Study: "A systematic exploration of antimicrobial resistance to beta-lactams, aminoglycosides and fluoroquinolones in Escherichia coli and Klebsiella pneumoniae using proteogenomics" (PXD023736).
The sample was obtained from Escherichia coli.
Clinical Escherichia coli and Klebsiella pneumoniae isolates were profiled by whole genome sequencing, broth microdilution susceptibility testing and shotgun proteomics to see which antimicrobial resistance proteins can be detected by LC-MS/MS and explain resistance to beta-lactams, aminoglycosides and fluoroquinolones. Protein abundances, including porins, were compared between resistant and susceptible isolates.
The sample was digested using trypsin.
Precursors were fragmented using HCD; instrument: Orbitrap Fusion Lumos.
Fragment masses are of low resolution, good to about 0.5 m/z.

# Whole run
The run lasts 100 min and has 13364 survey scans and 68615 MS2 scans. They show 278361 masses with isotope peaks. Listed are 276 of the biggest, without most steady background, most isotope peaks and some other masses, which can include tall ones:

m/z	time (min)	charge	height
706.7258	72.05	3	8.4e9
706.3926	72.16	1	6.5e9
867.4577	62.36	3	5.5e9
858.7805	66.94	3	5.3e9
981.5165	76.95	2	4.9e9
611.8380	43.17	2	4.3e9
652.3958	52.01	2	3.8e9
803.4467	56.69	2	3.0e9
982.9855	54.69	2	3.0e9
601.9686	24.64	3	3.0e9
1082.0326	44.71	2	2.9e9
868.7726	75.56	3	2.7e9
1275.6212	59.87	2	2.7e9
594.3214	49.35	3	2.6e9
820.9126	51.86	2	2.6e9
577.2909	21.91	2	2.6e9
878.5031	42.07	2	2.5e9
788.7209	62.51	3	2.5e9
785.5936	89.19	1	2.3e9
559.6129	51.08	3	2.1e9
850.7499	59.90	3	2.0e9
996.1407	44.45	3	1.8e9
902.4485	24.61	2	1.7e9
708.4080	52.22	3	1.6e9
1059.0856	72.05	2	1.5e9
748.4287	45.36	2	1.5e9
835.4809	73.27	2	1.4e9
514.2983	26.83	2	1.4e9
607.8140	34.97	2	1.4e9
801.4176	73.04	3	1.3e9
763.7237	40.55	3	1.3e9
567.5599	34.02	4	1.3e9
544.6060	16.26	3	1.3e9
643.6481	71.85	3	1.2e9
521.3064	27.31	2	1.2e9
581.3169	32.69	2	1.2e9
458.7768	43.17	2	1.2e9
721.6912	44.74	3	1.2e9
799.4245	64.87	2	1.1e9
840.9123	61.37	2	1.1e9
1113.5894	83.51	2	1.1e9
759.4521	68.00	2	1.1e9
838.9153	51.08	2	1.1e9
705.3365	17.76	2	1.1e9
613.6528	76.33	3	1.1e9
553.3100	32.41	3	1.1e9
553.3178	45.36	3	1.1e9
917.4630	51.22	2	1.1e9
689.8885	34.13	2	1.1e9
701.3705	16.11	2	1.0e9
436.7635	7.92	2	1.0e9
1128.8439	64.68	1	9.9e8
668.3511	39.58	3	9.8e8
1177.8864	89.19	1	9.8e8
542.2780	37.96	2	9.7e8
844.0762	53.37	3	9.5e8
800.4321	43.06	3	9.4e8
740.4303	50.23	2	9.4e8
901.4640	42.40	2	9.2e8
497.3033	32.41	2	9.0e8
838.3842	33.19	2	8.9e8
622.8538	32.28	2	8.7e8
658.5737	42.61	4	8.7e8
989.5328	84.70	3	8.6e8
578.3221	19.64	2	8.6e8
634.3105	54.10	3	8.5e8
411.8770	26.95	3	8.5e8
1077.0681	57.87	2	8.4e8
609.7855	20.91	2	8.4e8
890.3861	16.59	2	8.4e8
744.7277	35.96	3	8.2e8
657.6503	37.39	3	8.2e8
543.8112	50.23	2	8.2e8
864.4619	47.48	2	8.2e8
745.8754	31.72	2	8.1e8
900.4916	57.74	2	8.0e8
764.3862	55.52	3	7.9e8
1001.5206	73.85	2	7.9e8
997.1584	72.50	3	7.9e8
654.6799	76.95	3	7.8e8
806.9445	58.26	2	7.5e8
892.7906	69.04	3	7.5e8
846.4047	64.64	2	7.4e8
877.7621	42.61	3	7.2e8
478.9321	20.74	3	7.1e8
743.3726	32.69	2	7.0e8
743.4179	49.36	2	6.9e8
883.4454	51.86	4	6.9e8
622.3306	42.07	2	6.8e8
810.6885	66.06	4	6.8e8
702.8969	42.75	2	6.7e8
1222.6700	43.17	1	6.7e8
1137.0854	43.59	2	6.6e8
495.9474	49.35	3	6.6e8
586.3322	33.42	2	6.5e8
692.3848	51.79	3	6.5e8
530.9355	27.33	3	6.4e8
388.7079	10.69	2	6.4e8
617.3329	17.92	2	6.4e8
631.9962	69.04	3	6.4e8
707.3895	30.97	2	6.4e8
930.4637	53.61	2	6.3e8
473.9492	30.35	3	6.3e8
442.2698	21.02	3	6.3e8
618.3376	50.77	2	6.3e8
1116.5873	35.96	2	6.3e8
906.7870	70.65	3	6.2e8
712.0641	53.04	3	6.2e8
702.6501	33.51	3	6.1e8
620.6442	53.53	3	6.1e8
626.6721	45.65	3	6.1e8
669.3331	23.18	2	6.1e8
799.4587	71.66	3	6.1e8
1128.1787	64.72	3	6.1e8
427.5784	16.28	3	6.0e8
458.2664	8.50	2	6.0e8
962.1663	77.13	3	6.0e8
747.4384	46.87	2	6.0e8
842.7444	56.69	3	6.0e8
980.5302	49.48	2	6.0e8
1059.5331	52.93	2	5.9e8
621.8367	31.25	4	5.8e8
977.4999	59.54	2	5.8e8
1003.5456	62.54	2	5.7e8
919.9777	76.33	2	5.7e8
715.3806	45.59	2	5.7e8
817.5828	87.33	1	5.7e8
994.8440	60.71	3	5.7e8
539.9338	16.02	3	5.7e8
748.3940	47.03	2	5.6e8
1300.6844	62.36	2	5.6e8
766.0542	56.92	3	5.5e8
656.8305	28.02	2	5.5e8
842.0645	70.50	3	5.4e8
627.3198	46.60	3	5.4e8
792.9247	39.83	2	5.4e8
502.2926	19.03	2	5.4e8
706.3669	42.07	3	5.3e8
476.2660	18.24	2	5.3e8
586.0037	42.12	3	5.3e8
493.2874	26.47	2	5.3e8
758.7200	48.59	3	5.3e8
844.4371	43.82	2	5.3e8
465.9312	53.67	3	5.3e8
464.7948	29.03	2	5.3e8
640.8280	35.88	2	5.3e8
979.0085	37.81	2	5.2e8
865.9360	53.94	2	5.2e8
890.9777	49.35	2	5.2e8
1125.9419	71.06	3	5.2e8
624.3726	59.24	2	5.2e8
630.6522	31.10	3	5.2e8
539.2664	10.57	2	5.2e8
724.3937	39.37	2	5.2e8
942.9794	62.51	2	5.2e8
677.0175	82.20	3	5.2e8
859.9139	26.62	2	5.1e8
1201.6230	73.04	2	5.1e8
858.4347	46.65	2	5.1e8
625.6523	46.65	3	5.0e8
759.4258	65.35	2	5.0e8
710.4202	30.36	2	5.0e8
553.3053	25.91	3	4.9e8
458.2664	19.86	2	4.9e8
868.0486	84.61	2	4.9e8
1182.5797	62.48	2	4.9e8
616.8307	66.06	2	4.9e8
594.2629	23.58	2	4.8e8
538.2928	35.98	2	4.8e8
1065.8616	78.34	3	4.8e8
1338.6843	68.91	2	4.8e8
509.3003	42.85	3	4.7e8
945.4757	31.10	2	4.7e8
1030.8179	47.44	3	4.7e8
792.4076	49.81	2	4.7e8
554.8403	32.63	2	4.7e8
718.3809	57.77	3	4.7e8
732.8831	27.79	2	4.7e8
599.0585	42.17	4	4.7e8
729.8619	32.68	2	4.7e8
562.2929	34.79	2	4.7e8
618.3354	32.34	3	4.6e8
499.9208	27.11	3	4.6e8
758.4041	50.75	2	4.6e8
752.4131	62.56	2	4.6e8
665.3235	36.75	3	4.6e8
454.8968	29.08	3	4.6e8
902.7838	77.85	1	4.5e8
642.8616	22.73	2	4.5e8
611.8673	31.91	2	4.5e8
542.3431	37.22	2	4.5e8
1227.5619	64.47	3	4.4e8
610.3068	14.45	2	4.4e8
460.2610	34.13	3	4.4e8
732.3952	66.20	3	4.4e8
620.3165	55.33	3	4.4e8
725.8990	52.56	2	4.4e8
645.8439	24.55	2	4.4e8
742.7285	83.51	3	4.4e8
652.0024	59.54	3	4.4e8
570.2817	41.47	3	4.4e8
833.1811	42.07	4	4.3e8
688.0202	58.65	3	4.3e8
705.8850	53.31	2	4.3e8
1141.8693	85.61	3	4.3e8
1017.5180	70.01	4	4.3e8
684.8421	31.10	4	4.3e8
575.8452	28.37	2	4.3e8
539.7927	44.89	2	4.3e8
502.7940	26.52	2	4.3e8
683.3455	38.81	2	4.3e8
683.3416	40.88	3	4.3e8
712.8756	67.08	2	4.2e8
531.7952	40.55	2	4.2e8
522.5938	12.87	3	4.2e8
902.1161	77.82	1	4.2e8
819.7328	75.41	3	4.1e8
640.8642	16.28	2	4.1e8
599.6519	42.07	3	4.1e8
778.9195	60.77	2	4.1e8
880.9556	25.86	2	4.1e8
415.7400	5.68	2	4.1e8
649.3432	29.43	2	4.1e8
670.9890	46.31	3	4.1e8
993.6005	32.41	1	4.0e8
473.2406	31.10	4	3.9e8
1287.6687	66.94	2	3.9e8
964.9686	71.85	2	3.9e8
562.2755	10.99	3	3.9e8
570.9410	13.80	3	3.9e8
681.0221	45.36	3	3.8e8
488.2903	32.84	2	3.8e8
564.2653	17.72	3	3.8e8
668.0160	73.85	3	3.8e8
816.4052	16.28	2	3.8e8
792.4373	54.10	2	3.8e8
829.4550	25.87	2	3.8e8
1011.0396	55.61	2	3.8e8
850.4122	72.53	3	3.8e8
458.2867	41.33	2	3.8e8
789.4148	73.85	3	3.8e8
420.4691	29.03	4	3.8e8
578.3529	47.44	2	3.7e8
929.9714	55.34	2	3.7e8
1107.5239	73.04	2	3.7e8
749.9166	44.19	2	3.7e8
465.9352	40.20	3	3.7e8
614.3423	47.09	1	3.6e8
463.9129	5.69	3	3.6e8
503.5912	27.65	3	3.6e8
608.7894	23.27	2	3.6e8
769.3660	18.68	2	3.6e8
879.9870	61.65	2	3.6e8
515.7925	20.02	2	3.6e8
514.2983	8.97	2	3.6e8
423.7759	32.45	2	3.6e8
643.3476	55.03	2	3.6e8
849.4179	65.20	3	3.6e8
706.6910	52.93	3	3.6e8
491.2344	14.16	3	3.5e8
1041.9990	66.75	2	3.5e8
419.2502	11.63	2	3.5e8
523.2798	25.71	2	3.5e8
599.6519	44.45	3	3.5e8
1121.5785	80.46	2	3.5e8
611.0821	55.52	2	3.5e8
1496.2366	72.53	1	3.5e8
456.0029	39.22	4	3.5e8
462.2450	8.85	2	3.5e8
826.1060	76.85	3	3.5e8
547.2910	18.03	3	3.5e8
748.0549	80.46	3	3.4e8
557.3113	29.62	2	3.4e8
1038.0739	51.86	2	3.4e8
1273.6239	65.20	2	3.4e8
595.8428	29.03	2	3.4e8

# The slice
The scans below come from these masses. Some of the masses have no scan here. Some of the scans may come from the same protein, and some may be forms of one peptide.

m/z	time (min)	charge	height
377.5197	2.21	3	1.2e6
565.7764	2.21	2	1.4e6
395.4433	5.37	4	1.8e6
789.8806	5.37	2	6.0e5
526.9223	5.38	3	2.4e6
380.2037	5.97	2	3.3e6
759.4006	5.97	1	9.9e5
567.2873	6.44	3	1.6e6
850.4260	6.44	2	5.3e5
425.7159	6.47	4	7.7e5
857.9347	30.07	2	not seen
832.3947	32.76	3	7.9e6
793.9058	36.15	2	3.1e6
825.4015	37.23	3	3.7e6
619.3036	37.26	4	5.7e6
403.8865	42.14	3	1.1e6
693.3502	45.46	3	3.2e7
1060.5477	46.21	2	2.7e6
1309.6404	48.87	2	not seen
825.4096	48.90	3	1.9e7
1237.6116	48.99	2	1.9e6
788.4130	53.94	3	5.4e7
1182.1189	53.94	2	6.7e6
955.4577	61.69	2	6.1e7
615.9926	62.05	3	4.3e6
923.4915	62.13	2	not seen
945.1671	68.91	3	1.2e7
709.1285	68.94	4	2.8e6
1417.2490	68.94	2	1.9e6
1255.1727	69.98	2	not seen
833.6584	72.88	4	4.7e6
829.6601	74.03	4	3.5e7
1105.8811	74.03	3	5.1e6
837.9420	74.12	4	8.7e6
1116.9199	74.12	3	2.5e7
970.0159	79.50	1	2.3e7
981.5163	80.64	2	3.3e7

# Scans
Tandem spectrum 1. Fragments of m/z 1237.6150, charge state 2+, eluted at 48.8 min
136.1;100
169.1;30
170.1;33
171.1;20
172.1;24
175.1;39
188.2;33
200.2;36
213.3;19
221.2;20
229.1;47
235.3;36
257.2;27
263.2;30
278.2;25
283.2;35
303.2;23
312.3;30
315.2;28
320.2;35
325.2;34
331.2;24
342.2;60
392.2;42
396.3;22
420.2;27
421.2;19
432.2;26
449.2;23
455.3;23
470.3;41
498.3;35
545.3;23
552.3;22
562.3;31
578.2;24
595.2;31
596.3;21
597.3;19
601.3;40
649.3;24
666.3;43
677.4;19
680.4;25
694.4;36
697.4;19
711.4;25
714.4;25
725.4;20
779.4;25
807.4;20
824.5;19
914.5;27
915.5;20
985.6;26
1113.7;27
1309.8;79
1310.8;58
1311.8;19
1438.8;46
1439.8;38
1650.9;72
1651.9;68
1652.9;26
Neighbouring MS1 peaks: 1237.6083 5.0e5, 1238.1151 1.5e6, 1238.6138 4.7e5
Peak identities:
175.1: y1+
312.3: y2+
470.3: y4+
601.3: y5+
714.4: y6+
914.5: y8+
985.6: y9+
1113.7: y10+
1309.8: y12+
1438.8: y13+
1650.9: y15+
263.2: b2+
320.2: b3+
597.3: b5+
711.4: b6+
824.5: b7+
396.3: y3-NH3+
697.4: y6-NH3+
303.2: b3-NH3+
694.4: b6-NH3+
807.4: b7-NH3+
235.3: a2+
455.3: a4+
136.1: Y immonium
915.5: y8+ iso1
1310.8: y12+ iso1
1439.8: y13+ iso1
1651.9: y15+ iso1
Top hit: VYGYNNIPDEPVQASLIMGTHR, very strong
From: Phenylalanine--tRNA ligase beta subunit (pheT, P07395)

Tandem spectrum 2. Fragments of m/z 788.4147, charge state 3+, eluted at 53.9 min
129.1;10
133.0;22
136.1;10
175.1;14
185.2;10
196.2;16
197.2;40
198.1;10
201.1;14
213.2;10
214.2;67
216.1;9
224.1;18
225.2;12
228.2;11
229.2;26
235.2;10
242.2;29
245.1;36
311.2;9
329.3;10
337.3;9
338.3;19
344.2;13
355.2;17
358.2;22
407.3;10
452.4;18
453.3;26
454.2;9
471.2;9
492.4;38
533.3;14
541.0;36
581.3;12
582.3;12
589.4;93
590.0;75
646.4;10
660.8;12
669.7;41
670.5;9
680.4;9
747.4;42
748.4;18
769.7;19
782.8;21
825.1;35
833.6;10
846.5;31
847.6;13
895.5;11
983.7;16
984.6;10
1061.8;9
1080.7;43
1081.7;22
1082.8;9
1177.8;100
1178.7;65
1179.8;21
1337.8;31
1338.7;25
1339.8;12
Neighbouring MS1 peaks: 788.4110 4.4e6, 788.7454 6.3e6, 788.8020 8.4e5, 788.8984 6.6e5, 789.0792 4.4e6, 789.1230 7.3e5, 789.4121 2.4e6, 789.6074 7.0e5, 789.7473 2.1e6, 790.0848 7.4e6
Peak identities:
175.1: y1+
533.3: y4+
646.4: y5+
747.4: y6+
846.5: y7+
983.7: y8+
492.4: y8++
1080.7: y9+
541.0: y9++
1177.8: y10+
1337.8: y11+
669.7: y11++
769.7: y13++
833.6: y14++
1061.8: y18++
242.2: b2+
355.2: b3+
224.1: b2-H2O+
337.3: b3-H2O+
338.3: b3-NH3+
452.4: b4-H2O+
453.3: b4-NH3+
582.3: b5-NH3+
680.4: b6-H2O+
895.5: b8-H2O+
214.2: a2+
589.4: y10++ or y15+++
782.8: precursor-H2O+++
454.2: b4-NH3+ iso1
748.4: y6+ iso1
847.6: y7+ iso1
984.6: y8+ iso1
1081.7: y9+ iso1
1178.7: y10+ iso1
1338.7: y11+ iso1
Top hit: QLLDEVQSIC(cam)PPHVTIMQVR, very strong
From: UTP--glucose-1-phosphate uridylyltransferase (galU, P0AEP5)

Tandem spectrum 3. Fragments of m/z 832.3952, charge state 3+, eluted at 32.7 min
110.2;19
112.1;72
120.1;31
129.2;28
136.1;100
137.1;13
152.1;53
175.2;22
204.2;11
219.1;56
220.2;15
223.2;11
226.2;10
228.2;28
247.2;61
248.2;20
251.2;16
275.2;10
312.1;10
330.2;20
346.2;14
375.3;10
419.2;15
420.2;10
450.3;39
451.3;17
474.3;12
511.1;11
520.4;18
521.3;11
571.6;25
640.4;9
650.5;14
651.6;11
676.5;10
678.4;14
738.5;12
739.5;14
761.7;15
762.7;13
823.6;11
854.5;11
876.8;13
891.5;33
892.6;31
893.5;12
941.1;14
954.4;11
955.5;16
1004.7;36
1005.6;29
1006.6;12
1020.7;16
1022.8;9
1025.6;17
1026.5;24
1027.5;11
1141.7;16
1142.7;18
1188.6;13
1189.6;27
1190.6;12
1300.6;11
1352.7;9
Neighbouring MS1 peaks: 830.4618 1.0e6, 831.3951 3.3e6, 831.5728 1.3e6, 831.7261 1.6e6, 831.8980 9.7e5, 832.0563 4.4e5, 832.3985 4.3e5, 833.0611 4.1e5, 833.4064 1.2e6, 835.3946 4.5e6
Peak identities: nothing assigned
Top hit: no confident match

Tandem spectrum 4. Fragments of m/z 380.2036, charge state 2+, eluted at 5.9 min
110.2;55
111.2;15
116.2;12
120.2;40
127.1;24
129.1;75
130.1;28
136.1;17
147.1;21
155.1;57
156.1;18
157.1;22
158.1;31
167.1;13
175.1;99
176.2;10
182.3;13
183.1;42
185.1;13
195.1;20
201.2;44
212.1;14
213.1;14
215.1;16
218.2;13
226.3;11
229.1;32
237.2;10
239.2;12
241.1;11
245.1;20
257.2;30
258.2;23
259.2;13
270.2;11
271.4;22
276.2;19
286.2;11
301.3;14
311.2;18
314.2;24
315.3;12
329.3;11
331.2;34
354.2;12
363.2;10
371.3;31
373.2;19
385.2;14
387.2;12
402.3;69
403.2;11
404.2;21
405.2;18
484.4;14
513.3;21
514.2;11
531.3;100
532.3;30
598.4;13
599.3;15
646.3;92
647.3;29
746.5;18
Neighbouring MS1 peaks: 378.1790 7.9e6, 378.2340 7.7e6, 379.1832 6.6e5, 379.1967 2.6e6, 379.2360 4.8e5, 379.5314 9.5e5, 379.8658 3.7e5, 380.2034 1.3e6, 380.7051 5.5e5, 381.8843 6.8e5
Peak identities:
175.1: y1+
331.2: y3+
402.3: y4+
531.3: y5+
646.3: y6+
229.1: b2+
157.1: y1-H2O+
314.2: y3-NH3+
385.2: y4-NH3+
513.3: y5-H2O+
201.2: a2+
257.2: y2-NH3+ or y5-H2O++
371.3: precursor-H2O++
403.2: y4+ iso1
532.3: y5+ iso1
647.3: y6+ iso1
Top hit: LDEAGVR, strong
From: Succinate--CoA ligase [ADP-forming] subunit alpha (sucD, P0AGF1)

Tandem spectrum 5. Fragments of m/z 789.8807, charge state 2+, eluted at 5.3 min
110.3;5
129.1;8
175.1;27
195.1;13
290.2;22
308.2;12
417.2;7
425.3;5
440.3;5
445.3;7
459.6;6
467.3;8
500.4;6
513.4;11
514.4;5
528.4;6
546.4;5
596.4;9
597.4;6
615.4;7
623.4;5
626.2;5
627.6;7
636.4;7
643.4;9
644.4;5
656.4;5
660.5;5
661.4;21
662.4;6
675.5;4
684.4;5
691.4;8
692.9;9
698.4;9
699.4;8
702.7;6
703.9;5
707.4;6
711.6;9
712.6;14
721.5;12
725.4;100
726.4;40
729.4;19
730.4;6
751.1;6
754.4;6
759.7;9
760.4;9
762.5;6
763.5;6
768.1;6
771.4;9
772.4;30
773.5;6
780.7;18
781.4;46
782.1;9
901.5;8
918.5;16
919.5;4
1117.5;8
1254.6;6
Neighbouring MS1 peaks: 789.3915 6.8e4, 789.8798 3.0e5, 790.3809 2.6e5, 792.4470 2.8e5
Peak identities:
175.1: y1+
467.3: y3+
623.4: y4+
760.4: y5+
918.5: y7+
636.4: y10++
692.9: y11++
721.5: y12++
195.1: b2+
308.2: b3+
445.3: b4+
546.4: b5+
661.4: b6+
901.5: y7-NH3+
1117.5: y9-NH3+
1254.6: y10-NH3+
712.6: y12-H2O++
290.2: b3-H2O+
528.4: b5-H2O+
643.4: b6-H2O+
417.2: a4+
780.7: precursor-H2O++
662.4: b6+ iso1
919.5: y7+ iso1
Top hit: HGLHTDASHRYER, very strong
From: Phenylalanine--tRNA ligase beta subunit (pheT, P07395)

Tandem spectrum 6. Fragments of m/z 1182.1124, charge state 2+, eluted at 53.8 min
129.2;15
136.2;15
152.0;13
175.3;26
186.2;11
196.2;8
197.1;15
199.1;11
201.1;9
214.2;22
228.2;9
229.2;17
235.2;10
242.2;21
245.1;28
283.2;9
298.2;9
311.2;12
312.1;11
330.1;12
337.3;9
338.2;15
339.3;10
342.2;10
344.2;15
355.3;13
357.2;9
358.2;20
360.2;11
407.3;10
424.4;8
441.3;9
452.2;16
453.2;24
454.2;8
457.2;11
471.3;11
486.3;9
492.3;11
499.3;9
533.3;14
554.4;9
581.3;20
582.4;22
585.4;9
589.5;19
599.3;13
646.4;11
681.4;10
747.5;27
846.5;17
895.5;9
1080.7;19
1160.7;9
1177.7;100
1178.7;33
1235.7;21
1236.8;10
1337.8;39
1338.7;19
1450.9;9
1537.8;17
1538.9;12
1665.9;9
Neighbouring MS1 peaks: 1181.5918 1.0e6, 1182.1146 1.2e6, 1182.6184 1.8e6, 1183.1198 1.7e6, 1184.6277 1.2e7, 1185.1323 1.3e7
Same neutral mass as scan 2, in a different charge state and at about the same time. The peaks in common include scan 2's y1+, y4+, y5+, y6+, y7+, y9+, y10+ and y11+.
Peak identities:
175.3: y1+
533.3: y4+
646.4: y5+
747.5: y6+
846.5: y7+
1080.7: y9+
1177.7: y10+
589.5: y10++
1337.8: y11+
1450.9: y12+
1537.8: y13+
1665.9: y14+
242.2: b2+
355.3: b3+
599.3: b5+
1160.7: y10-NH3+
337.3: b3-H2O+
338.2: b3-NH3+
453.2: b4-NH3+
581.3: b5-H2O+
582.4: b5-NH3+
681.4: b6-NH3+
895.5: b8-H2O+
214.2: a2+
454.2: b4-NH3+ iso1
1178.7: y10+ iso1
1338.7: y11+ iso1
1538.9: y13+ iso1
Top hit: QLLDEVQSIC(cam)PPHVTIMQVR, very strong
From: UTP--glucose-1-phosphate uridylyltransferase (galU, P0AEP5)

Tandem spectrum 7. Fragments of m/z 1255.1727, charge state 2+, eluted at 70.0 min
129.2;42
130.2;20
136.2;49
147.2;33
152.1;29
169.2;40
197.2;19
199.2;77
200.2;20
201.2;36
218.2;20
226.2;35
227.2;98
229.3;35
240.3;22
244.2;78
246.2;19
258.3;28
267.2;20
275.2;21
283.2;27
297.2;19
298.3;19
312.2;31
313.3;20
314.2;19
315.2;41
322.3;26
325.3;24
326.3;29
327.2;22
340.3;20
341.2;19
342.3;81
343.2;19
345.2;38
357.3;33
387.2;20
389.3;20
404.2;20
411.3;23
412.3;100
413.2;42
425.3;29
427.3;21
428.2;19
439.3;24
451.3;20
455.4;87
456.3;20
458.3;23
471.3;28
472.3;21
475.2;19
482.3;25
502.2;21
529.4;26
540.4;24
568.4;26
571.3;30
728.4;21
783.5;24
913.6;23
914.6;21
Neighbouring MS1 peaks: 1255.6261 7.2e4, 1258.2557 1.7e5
Peak identities:
147.2: y1+
244.2: y2+
357.3: y3+
458.3: y4+
529.4: y5+
227.2: b2+
340.3: b3+
455.4: b4+
568.4: b5+
728.4: b6+
129.2: y1-H2O+
226.2: y2-H2O+
322.3: b3-H2O+
199.2: a2+
312.2: a3+
427.3: a4+
540.4: a5+
456.3: b4+ iso1
Top hit: LLIDIC(cam)GGEAGPVIDITNEATLPK, strong
From: Phenylalanine--tRNA ligase beta subunit (pheT, P07395)

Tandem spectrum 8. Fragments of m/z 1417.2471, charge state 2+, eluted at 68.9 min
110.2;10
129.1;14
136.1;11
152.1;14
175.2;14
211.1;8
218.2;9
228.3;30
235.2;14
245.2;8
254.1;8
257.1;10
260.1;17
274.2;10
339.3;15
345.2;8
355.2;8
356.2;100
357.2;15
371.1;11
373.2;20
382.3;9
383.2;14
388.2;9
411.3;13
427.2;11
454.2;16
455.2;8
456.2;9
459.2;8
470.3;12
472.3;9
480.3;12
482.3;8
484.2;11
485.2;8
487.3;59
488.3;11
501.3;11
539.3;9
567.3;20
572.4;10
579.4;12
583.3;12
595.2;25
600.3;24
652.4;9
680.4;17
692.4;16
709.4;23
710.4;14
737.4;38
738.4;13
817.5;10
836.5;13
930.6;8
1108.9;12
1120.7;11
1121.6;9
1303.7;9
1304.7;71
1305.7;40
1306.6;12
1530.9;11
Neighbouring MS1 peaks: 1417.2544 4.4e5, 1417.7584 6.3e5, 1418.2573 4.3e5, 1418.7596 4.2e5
Peak identities:
175.2: y1+
595.2: y5+
1120.7: y10+
1304.7: y12+
1530.9: y14+
228.3: b2+
356.2: b3+
487.3: b4+
600.3: b5+
737.4: b6+
1303.7: b12+
211.1: b2-NH3+
339.3: b3-NH3+
470.3: b4-NH3+
583.3: b5-NH3+
817.5: b7-NH3+
459.2: a4+
572.4: a5+
709.4: a6+ or y13++
110.2: H immonium
357.2: b3+ iso1
488.3: b4+ iso1
738.4: b6+ iso1
1121.6: y10+ iso1
1305.7: y12+ iso1
Top hit: VQQMIHPGVEALLLPSPISVEMSAMR, strong
From: Phenylalanine--tRNA ligase beta subunit (pheT, P07395)

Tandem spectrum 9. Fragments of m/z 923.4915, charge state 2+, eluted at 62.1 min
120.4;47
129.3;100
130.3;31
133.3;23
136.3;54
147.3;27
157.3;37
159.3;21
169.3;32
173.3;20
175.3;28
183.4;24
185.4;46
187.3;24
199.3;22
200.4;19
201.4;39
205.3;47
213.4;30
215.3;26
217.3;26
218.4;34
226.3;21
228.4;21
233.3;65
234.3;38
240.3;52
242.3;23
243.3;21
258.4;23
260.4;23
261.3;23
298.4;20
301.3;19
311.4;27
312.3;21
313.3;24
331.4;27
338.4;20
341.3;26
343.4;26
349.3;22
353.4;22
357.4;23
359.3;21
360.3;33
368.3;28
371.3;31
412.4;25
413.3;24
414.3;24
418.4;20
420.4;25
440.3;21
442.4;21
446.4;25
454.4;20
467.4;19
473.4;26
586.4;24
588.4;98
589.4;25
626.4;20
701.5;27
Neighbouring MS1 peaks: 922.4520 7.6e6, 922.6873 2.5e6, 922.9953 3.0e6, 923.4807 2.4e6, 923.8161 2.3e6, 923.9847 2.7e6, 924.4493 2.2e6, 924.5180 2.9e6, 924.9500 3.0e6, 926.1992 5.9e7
Peak identities:
147.3: y1+
218.4: y2+
349.3: y3+
420.4: y4+
588.4: y6+
701.5: y7+
260.4: b2+
331.4: b3+
446.4: b4+
473.4: y5-H2O+
242.3: b2-H2O+
313.3: b3-H2O+
418.4: a4+
120.4: F immonium
589.4: y6+ iso1
Top hit: MKADNPFDLLLPAAMAK, strong
From: Formate channel FocA (focA, P0AC25)

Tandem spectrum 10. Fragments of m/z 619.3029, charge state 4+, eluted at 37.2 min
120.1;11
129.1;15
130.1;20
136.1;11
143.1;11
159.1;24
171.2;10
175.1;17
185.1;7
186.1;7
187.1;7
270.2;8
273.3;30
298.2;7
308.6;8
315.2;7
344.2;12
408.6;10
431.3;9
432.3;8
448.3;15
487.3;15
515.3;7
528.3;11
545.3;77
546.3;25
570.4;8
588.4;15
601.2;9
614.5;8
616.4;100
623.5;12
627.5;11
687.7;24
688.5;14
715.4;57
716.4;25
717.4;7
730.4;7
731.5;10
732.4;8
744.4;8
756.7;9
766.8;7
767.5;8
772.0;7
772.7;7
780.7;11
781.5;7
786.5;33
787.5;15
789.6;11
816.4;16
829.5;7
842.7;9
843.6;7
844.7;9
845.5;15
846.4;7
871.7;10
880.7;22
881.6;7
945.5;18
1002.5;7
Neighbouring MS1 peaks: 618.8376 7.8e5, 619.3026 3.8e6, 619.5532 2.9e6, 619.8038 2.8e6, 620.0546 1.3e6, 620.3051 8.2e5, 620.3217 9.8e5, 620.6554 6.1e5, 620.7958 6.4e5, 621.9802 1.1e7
Peak identities:
175.1: y1+
448.3: y3+
545.3: y4+
273.3: y4++
786.5: y7+
270.2: b2+
487.3: b4+
816.4: b7+
945.5: b8+
1002.5: b9+
623.5: b11++
344.2: y2-NH3+
431.3: y3-NH3+
528.3: y4-NH3+
772.0: b13-H2O++
129.1: a1+
588.4: a5+
616.4: y5+ or b5+
715.4: y6+ or b6+
871.7: b15-H2O++ or y15-H2O++
880.7: y15++ or b15++
159.1: W immonium
546.3: y4+ iso1
787.5: y7+ iso1
Top hit: RLGC(cam)EVTEGKDEWQAVAPSWR, very strong
From: Phenylalanine--tRNA ligase beta subunit (pheT, P07395)

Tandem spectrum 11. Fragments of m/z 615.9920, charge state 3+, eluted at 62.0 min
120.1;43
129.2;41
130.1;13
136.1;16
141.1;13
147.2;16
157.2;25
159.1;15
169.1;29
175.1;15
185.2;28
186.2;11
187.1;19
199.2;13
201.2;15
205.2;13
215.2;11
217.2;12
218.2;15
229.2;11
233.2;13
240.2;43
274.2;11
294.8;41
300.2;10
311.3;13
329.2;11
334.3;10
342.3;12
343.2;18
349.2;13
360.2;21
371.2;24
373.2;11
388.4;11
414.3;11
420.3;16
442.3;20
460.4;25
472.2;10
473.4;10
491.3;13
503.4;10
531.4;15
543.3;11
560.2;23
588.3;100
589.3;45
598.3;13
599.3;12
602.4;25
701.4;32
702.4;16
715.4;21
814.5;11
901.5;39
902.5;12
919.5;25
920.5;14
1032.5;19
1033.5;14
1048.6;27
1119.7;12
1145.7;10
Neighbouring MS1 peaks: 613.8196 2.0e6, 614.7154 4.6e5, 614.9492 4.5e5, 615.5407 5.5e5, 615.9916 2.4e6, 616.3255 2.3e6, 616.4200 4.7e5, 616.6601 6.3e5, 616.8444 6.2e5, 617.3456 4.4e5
Same neutral mass as scan 9, in a different charge state and at about the same time. Recurring here: scan 9's y1+, y2+, y3+, y4+, y6+ and y7+.
Peak identities:
147.2: y1+
218.2: y2+
349.2: y3+
420.3: y4+
491.3: y5+
588.3: y6+
294.8: y6++
701.4: y7+
814.5: y8+
560.2: b5+
329.2: b6++
919.5: b8+
460.4: b8++
1032.5: b9+
1145.7: b10+
129.2: y1-H2O+
201.2: y2-NH3+
120.1: F immonium
589.3: y6+ iso1
702.4: y7+ iso1
920.5: b8+ iso1
1033.5: b9+ iso1
Top hit: MKADNPFDLLLPAAMAK, very strong
From: Formate channel FocA (focA, P0AC25)

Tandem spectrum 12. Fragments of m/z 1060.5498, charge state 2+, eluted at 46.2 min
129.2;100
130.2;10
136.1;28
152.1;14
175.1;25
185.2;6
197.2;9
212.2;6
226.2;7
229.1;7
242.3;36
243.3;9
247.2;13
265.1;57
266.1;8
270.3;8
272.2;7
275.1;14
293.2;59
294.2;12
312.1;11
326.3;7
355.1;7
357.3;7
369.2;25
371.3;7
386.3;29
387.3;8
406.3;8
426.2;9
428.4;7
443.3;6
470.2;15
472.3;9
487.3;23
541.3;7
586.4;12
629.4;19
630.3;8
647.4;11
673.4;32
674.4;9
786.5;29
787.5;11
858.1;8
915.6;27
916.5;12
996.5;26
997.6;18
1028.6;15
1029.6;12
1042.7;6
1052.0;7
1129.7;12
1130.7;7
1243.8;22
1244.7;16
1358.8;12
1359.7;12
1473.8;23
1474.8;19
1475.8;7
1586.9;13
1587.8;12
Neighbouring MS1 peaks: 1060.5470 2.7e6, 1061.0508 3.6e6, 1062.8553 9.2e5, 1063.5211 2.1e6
Peak identities:
175.1: y1+
386.3: y3+
487.3: y4+
586.4: y5+
673.4: y6+
786.5: y7+
915.6: y8+
1028.6: y9+
1129.7: y10+
1243.8: y11+
1358.8: y12+
1473.8: y13+
1586.9: y14+
858.1: y15++
293.2: b2+
406.3: b3+
647.4: b5+
272.2: y2-NH3+
369.2: y3-NH3+
470.2: y4-NH3+
275.1: b2-H2O+
629.4: b5-H2O+
265.1: a2+
136.1: Y immonium
387.3: y3+ iso1
674.4: y6+ iso1
787.5: y7+ iso1
916.5: y8+ iso1
1029.6: y9+ iso1
1130.7: y10+ iso1
1244.7: y11+ iso1
1359.7: y12+ iso1
1474.8: y13+ iso1
1587.8: y14+ iso1
Top hit: EYLKLDDNTIEISVTPNR, very strong
From: Phenylalanine--tRNA ligase beta subunit (pheT, P07395)

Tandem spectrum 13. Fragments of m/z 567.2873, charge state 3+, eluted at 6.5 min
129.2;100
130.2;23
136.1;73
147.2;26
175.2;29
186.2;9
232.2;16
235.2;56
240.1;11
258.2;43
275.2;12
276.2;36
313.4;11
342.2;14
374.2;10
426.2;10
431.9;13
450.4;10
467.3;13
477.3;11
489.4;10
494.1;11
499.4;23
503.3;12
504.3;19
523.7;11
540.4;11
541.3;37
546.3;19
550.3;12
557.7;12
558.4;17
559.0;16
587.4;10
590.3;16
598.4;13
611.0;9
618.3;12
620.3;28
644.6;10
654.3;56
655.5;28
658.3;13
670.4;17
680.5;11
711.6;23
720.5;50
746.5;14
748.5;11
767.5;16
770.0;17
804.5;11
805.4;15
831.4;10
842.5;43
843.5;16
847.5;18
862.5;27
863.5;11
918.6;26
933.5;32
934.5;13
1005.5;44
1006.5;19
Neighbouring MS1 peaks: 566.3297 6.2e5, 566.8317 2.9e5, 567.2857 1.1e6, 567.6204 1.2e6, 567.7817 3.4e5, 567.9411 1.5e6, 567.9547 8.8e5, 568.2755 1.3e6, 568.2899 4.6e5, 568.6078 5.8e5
Peak identities:
147.2: y1+
276.2: y2+
620.3: y6+
805.4: y8+
862.5: y9+
431.9: y9++
933.5: y10+
467.3: y10++
644.6: y14++
342.2: b3+
541.3: b6+
654.3: b7+
767.5: b8+
129.2: y1-H2O+
258.2: y2-H2O+
546.3: y5-NH3+
611.0: b14-H2O++
748.5: y16++ or y7+
863.5: y9+ iso1
Top hit: M(ox)GHAGAIIAGGKGTADEK, very strong
From: Succinate--CoA ligase [ADP-forming] subunit alpha (sucD, P0AGF1)

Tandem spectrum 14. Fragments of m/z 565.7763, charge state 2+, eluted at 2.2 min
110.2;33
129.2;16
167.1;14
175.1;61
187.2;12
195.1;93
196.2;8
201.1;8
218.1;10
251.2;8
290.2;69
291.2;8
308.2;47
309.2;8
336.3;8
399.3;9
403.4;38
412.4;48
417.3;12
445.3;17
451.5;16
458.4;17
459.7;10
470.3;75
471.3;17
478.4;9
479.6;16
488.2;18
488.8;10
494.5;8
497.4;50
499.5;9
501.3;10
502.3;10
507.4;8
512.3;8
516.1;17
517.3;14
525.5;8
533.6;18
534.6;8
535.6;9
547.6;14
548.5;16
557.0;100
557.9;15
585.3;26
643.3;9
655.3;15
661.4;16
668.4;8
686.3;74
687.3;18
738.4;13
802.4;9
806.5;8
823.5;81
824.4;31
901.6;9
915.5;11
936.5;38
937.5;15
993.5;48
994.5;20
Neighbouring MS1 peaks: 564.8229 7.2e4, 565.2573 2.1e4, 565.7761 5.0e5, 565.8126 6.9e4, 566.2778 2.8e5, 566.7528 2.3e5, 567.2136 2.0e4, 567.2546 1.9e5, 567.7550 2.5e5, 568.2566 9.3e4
Compared with scan 5, this peptide measures about 448.21 Da lighter. Shared peaks include that scan's b2+, b3+, b4+, b6+ and y1+. Moved by the same mass, divided by the ion's charge: scan 5's y7+ to 470.3 (y4+ here), y10++ to 412.4 (y7++ here), y12++ to 497.4 (y9++ here).
Peak identities:
175.1: y1+
399.3: y3+
470.3: y4+
585.3: y5+
686.3: y6+
823.5: y7+
412.4: y7++
936.5: y8+
993.5: y9+
497.4: y9++
195.1: b2+
308.2: b3+
445.3: b4+
661.4: b6+
668.4: y6-H2O+
806.5: y7-NH3+
290.2: b3-H2O+
643.3: b6-H2O+
167.1: a2+
417.3: a4+
557.0: precursor-H2O++
471.3: y4+ iso1
687.3: y6+ iso1
824.4: y7+ iso1
937.5: y8+ iso1
994.5: y9+ iso1
Top hit: HGLHTDASHR, very strong
From: Phenylalanine--tRNA ligase beta subunit (pheT, P07395)

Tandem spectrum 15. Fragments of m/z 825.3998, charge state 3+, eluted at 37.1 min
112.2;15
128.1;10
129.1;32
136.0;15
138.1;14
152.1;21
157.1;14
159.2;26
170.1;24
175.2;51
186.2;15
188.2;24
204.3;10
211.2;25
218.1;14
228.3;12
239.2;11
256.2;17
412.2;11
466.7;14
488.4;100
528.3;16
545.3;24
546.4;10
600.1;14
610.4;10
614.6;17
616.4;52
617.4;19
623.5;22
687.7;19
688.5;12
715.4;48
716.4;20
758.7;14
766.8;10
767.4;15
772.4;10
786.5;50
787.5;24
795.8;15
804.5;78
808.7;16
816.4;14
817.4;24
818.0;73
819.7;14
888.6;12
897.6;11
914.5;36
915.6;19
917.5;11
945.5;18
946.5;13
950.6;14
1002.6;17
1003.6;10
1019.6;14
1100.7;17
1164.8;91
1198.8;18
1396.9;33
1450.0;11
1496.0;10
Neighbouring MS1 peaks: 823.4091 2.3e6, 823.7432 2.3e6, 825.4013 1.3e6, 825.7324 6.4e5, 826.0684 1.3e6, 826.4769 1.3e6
Same neutral mass as scan 10, at another charge and at about the same time. Shared peaks include scan 10's b7+, b8+, b9+, b11++, y1+, y4+ and y7+.
Peak identities:
175.2: y1+
545.3: y4+
786.5: y7+
914.5: y8+
1100.7: y9+
816.4: b7+
945.5: b8+
1002.6: b9+
623.5: b11++
157.1: y1-H2O+
528.3: y4-NH3+
897.6: y8-NH3+
129.1: a1+
917.5: a8+
616.4: y5+ or b5+
715.4: y6+ or b6+
819.7: precursor-H2O+++
159.2: W immonium
546.4: y4+ iso1
787.5: y7+ iso1
915.6: y8+ iso1
946.5: b8+ iso1
1003.6: b9+ iso1
Top hit: RLGC(cam)EVTEGKDEWQAVAPSWR, very strong
From: Phenylalanine--tRNA ligase beta subunit (pheT, P07395)

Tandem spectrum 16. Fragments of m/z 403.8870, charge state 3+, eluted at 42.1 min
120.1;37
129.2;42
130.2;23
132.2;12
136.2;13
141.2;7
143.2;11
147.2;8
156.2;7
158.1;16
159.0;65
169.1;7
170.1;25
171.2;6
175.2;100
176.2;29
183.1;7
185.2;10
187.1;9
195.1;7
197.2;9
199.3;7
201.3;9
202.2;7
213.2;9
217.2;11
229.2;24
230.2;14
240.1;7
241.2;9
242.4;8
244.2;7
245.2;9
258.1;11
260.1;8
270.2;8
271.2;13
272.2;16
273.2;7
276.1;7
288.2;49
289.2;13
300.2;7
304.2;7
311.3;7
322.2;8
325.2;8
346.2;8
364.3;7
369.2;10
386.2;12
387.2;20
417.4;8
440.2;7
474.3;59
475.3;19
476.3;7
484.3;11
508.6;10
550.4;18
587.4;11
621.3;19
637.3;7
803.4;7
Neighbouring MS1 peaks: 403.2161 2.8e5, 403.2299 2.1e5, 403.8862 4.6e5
Peak identities:
175.2: y1+
288.2: y2+
474.3: y3+
587.4: y4+
803.4: y6+
260.1: b2+
158.1: y1-NH3+
270.2: y2-H2O+
271.2: y2-NH3+
120.1: F immonium
159.0: W immonium
475.3: y3+ iso1
Top hit: MKFSELWLR, very strong
From: Phenylalanine--tRNA ligase beta subunit (pheT, P07395)

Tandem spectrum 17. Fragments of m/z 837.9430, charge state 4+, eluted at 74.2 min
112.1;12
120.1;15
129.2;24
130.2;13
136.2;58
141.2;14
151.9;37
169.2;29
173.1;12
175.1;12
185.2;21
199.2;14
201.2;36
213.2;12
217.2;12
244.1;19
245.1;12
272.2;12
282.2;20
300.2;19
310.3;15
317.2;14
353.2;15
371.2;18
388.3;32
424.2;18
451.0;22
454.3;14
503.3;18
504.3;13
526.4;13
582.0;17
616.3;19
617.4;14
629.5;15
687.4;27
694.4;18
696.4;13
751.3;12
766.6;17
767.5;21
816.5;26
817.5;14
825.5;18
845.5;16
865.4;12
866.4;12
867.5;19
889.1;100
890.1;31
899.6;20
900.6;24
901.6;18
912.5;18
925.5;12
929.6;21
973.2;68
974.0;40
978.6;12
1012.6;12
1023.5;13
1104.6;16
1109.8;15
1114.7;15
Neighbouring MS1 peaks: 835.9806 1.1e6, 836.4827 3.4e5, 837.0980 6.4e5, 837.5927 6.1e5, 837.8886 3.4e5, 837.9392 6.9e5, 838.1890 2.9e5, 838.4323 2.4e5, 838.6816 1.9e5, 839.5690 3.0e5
Peak identities:
317.2: y3+
388.3: y4+
503.3: y5+
616.3: y6+
687.4: y7+
816.5: y8+
929.6: y9+
889.1: y16++
973.2: y18++
201.2: b2+
371.2: b4+
751.3: b16++
129.2: y1-H2O+
282.2: b3-H2O+
353.2: b4-H2O+
424.2: b5-H2O+
825.5: b10-H2O+
173.1: a2+
272.2: a3+
300.2: b3+ or y3-NH3+
912.5: b11-H2O+ or y9-NH3+
120.1: F immonium
136.2: Y immonium
817.5: y8+ iso1
Top hit: EAVAATGATASVIYVPAPFC(cam)KDSILEAIDAGIK, strong
From: Succinate--CoA ligase [ADP-forming] subunit alpha (sucD, P0AGF1)

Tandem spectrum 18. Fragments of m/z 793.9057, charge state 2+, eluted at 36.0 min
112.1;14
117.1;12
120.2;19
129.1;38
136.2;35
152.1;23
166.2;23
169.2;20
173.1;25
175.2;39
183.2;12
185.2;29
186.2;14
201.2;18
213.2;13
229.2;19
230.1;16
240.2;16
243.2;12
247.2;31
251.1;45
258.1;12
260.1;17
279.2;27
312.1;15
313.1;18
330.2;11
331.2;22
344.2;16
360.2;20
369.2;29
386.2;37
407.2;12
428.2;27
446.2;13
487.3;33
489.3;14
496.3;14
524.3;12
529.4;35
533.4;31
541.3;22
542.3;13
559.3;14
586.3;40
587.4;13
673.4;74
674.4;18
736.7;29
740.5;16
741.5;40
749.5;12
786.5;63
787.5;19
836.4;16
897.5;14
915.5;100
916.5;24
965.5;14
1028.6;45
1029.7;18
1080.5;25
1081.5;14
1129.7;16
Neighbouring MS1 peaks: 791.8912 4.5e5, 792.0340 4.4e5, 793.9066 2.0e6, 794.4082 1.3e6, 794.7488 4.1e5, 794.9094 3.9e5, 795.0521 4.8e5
Relative to scan 12, this peptide measures about 533.29 Da lighter. The peaks in common include that scan's y3+, y4+, y5+, y6+, y7+, y8+, y9+ and y10+.
Peak identities:
175.2: y1+
386.2: y3+
487.3: y4+
586.3: y5+
673.4: y6+
786.5: y7+
915.5: y8+
1028.6: y9+
1129.7: y10+
229.2: b2+
344.2: b3+
559.3: b5+
369.2: y3-NH3+
541.3: b5-H2O+
201.2: a2+
897.5: b8-NH3+ or y8-H2O+
587.4: y5+ iso1
674.4: y6+ iso1
787.5: y7+ iso1
916.5: y8+ iso1
1029.7: y9+ iso1
Top hit: LDDNTIEISVTPNR, very strong
From: Phenylalanine--tRNA ligase beta subunit (pheT, P07395)

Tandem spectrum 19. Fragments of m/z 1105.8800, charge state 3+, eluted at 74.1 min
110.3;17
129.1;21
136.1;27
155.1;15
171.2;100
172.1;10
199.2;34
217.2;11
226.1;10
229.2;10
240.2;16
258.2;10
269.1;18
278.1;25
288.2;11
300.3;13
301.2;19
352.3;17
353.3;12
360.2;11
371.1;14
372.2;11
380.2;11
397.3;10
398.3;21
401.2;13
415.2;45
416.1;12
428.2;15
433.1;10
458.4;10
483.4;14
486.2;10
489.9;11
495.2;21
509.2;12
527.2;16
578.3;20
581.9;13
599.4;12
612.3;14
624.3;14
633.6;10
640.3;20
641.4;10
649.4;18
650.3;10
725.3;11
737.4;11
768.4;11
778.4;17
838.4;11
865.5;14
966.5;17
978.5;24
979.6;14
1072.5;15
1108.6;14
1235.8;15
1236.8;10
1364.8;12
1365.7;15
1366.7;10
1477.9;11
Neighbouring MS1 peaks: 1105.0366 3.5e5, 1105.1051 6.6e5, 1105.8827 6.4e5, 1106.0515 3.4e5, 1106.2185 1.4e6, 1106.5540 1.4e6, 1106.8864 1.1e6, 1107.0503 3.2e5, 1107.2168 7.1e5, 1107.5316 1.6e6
Peak identities:
278.1: y2+
415.2: y3+
578.3: y4+
649.4: y5+
778.4: y6+
978.5: y8+
489.9: y8++
1235.8: y10+
1364.8: y11+
1477.9: y12+
1072.5: y29+++
199.2: b2+
725.3: b8+
838.4: b9+
966.5: b10+
129.1: y1-H2O+
397.3: y3-H2O+
398.3: y3-NH3+
171.2: a2+
136.1: Y immonium
416.1: y3+ iso1
650.3: y5+ iso1
979.6: y8+ iso1
1236.8: y10+ iso1
Top hit: TPPGAGDEIQLTDAIDMLIEKETVEAYHMK, very strong
From: UTP--glucose-1-phosphate uridylyltransferase (galU, P0AEP5)

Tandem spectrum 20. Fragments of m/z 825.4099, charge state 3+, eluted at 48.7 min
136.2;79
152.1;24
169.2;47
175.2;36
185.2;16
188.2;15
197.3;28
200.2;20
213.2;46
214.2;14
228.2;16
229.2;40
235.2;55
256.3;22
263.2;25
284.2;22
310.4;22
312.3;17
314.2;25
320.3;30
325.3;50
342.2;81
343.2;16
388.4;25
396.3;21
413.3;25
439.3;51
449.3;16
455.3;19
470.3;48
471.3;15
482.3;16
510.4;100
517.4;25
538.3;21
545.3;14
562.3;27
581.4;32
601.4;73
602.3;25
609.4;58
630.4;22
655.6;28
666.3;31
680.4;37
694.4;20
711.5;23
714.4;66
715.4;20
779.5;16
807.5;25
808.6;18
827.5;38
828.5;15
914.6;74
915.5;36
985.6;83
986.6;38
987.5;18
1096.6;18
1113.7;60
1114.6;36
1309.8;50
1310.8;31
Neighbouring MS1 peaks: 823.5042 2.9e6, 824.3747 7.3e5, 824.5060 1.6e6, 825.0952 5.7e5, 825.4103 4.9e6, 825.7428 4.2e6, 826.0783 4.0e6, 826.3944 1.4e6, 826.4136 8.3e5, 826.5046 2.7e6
The same neutral mass as scan 1, in a different charge state and at about the same time. Recurring here: scan 1's y2+, y4+, y5+, y6+, y8+, y9+, y10+ and y12+.
Peak identities:
175.2: y1+
312.3: y2+
413.3: y3+
470.3: y4+
601.4: y5+
714.4: y6+
827.5: y7+
914.6: y8+
985.6: y9+
1113.7: y10+
1309.8: y12+
655.6: y12++
263.2: b2+
320.3: b3+
396.3: y3-NH3+
1096.6: y10-NH3+
694.4: b6-NH3+
807.5: b7-NH3+
235.2: a2+
455.3: a4+
136.2: Y immonium
471.3: y4+ iso1
602.3: y5+ iso1
715.4: y6+ iso1
828.5: y7+ iso1
915.5: y8+ iso1
986.6: y9+ iso1
1114.6: y10+ iso1
1310.8: y12+ iso1
Top hit: VYGYNNIPDEPVQASLIMGTHR, very strong
From: Phenylalanine--tRNA ligase beta subunit (pheT, P07395)

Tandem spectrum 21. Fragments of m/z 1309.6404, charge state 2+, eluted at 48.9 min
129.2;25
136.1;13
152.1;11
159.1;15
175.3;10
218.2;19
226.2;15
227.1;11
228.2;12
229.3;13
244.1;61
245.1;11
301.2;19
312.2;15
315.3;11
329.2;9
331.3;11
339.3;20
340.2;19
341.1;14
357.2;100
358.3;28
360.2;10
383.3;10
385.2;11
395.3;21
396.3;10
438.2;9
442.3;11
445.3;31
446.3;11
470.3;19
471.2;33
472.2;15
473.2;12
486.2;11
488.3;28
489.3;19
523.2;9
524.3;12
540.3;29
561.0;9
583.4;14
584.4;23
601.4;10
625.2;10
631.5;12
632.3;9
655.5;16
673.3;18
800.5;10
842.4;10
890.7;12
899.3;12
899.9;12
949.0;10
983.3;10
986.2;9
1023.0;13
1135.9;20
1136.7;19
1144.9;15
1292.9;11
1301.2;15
Peak identities:
218.2: y2+
331.3: y3+
445.3: y4+
631.5: y5+
244.1: b2+
357.2: b3+
488.3: b4+
601.4: b5+
129.2: y1-H2O+
339.3: b3-H2O+
470.3: b4-H2O+
471.2: b4-NH3+
584.4: b5-NH3+
329.2: a3+
800.5: a8+
136.1: Y immonium
159.1: W immonium
358.3: b3+ iso1
446.3: y4+ iso1
Top hit: QDLMLAGVIC(cam)GNRYEEHWNLAK as its M+1 isotope, moderate or QDLMLAGVIC(cam)GNRYEEHWN(deam)LAK, very weak
From: Phenylalanine--tRNA ligase beta subunit (pheT, P07395)

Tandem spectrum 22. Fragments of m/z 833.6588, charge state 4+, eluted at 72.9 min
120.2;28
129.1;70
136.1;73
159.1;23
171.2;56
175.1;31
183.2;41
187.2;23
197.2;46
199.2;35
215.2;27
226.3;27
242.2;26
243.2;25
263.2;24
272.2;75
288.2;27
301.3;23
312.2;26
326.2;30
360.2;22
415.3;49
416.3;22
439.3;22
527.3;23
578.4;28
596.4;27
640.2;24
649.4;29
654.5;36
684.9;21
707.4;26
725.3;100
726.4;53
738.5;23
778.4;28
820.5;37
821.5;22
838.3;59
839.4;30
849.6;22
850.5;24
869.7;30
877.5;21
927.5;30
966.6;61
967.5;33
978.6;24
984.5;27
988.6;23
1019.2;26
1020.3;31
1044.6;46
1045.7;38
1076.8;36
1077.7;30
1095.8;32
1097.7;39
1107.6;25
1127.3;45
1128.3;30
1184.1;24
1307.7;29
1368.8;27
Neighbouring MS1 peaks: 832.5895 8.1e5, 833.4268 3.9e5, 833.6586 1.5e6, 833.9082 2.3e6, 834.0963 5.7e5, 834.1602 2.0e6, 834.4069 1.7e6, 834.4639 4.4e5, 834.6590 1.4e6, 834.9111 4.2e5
Against scan 19, the neutral mass is about 15.99 Da heavier. Shared peaks include that scan's b8+, b9+, b10+, y3+, y4+, y5+, y6+ and y8+.
Peak identities:
415.3: y3+
578.4: y4+
649.4: y5+
778.4: y6+
877.5: y7+
439.3: y7++
978.6: y8+
1107.6: y9+
869.7: y14++
1076.8: y18++
1127.3: y19++
199.2: b2+
596.4: b7+
725.3: b8+
838.3: b9+
966.6: b10+
984.5: b19++
129.1: y1-H2O+
707.4: b8-H2O+
820.5: b9-H2O+
171.2: a2+
1019.2: y17++ or b28+++
1368.8: y23++ or b26-H2O++
136.1: Y immonium
726.4: b8+ iso1
821.5: b9-H2O+ iso1
839.4: b9+ iso1
967.5: b10+ iso1
Top hit: TPPGAGDEIQLTDAIDM(ox)LIEKETVEAYHMK, very strong
From: UTP--glucose-1-phosphate uridylyltransferase (galU, P0AEP5)

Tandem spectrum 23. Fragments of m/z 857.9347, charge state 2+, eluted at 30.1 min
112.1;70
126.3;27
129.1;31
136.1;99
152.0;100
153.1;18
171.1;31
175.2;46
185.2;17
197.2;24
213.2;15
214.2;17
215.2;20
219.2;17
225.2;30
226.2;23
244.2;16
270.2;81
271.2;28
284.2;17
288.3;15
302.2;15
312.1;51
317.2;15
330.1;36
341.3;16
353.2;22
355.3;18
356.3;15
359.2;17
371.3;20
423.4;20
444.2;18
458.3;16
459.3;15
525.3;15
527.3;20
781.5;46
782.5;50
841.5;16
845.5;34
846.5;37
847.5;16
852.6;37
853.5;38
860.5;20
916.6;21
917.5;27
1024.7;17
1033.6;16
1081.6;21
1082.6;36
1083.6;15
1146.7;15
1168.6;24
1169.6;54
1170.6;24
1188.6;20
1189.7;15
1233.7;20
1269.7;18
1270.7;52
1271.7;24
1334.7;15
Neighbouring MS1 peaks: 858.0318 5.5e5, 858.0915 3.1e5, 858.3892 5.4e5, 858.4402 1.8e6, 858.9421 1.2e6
Peak identities: nothing assigned
Top hit: none found

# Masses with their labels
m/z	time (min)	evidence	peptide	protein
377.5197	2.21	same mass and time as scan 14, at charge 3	HGLHTDASHR	pheT
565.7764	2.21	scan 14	HGLHTDASHR	pheT
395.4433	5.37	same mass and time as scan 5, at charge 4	HGLHTDASHRYER	pheT
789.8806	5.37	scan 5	HGLHTDASHRYER	pheT
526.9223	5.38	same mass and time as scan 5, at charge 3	HGLHTDASHRYER	pheT
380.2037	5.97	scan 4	LDEAGVR	sucD
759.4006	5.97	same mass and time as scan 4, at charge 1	LDEAGVR	sucD
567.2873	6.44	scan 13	M(ox)GHAGAIIAGGKGTADEK	sucD
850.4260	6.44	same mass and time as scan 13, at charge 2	M(ox)GHAGAIIAGGKGTADEK	sucD
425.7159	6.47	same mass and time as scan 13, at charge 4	M(ox)GHAGAIIAGGKGTADEK	sucD
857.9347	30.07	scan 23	unlabelled	-
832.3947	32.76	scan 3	unlabelled	-
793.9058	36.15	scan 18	LDDNTIEISVTPNR	pheT
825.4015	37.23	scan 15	RLGC(cam)EVTEGKDEWQAVAPSWR	pheT
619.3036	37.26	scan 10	RLGC(cam)EVTEGKDEWQAVAPSWR	pheT
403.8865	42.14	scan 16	MKFSELWLR	pheT
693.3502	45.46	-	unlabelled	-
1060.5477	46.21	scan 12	EYLKLDDNTIEISVTPNR	pheT
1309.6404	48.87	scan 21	QDLMLAGVIC(cam)GNRYEEHWNLAK as its M+1 isotope (uncertain)	pheT
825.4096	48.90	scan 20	VYGYNNIPDEPVQASLIMGTHR	pheT
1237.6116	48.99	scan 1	VYGYNNIPDEPVQASLIMGTHR	pheT
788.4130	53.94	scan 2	QLLDEVQSIC(cam)PPHVTIMQVR	galU
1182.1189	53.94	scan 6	QLLDEVQSIC(cam)PPHVTIMQVR	galU
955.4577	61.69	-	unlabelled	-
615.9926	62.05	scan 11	MKADNPFDLLLPAAMAK	focA
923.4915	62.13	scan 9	MKADNPFDLLLPAAMAK	focA
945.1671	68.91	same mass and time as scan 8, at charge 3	VQQMIHPGVEALLLPSPISVEMSAMR	pheT
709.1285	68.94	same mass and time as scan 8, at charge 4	VQQMIHPGVEALLLPSPISVEMSAMR	pheT
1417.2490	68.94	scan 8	VQQMIHPGVEALLLPSPISVEMSAMR	pheT
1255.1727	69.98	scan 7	LLIDIC(cam)GGEAGPVIDITNEATLPK	pheT
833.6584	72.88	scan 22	TPPGAGDEIQLTDAIDM(ox)LIEKETVEAYHMK	galU
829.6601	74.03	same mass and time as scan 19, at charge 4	TPPGAGDEIQLTDAIDMLIEKETVEAYHMK	galU
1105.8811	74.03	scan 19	TPPGAGDEIQLTDAIDMLIEKETVEAYHMK	galU
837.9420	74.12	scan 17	EAVAATGATASVIYVPAPFC(cam)KDSILEAIDAGIK	sucD
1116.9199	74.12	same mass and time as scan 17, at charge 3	EAVAATGATASVIYVPAPFC(cam)KDSILEAIDAGIK	sucD
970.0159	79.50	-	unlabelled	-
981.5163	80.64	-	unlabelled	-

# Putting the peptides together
- Scans 1, 5, 7, 8, 10, 12, 14, 15, 16, 18, 20 and 21: 10 peptides of Phenylalanine--tRNA ligase beta subunit (pheT, P07395). These scans cover residues 1-9, 149-166, 350-362, 379-402, 432-452, 468-489, 520-545 and 588-609 of its 795 residues.
- Scans 2, 6, 19 and 22: 2 peptides of UTP--glucose-1-phosphate uridylyltransferase (galU, P0AEP5). These scans cover residues 89-108 and 231-260 of its 302 residues.
- Scans 4, 13 and 17: 3 peptides of Succinate--CoA ligase [ADP-forming] subunit alpha (sucD, P0AGF1). These scans cover residues 59-91, 112-118 and 245-262 of its 289 residues.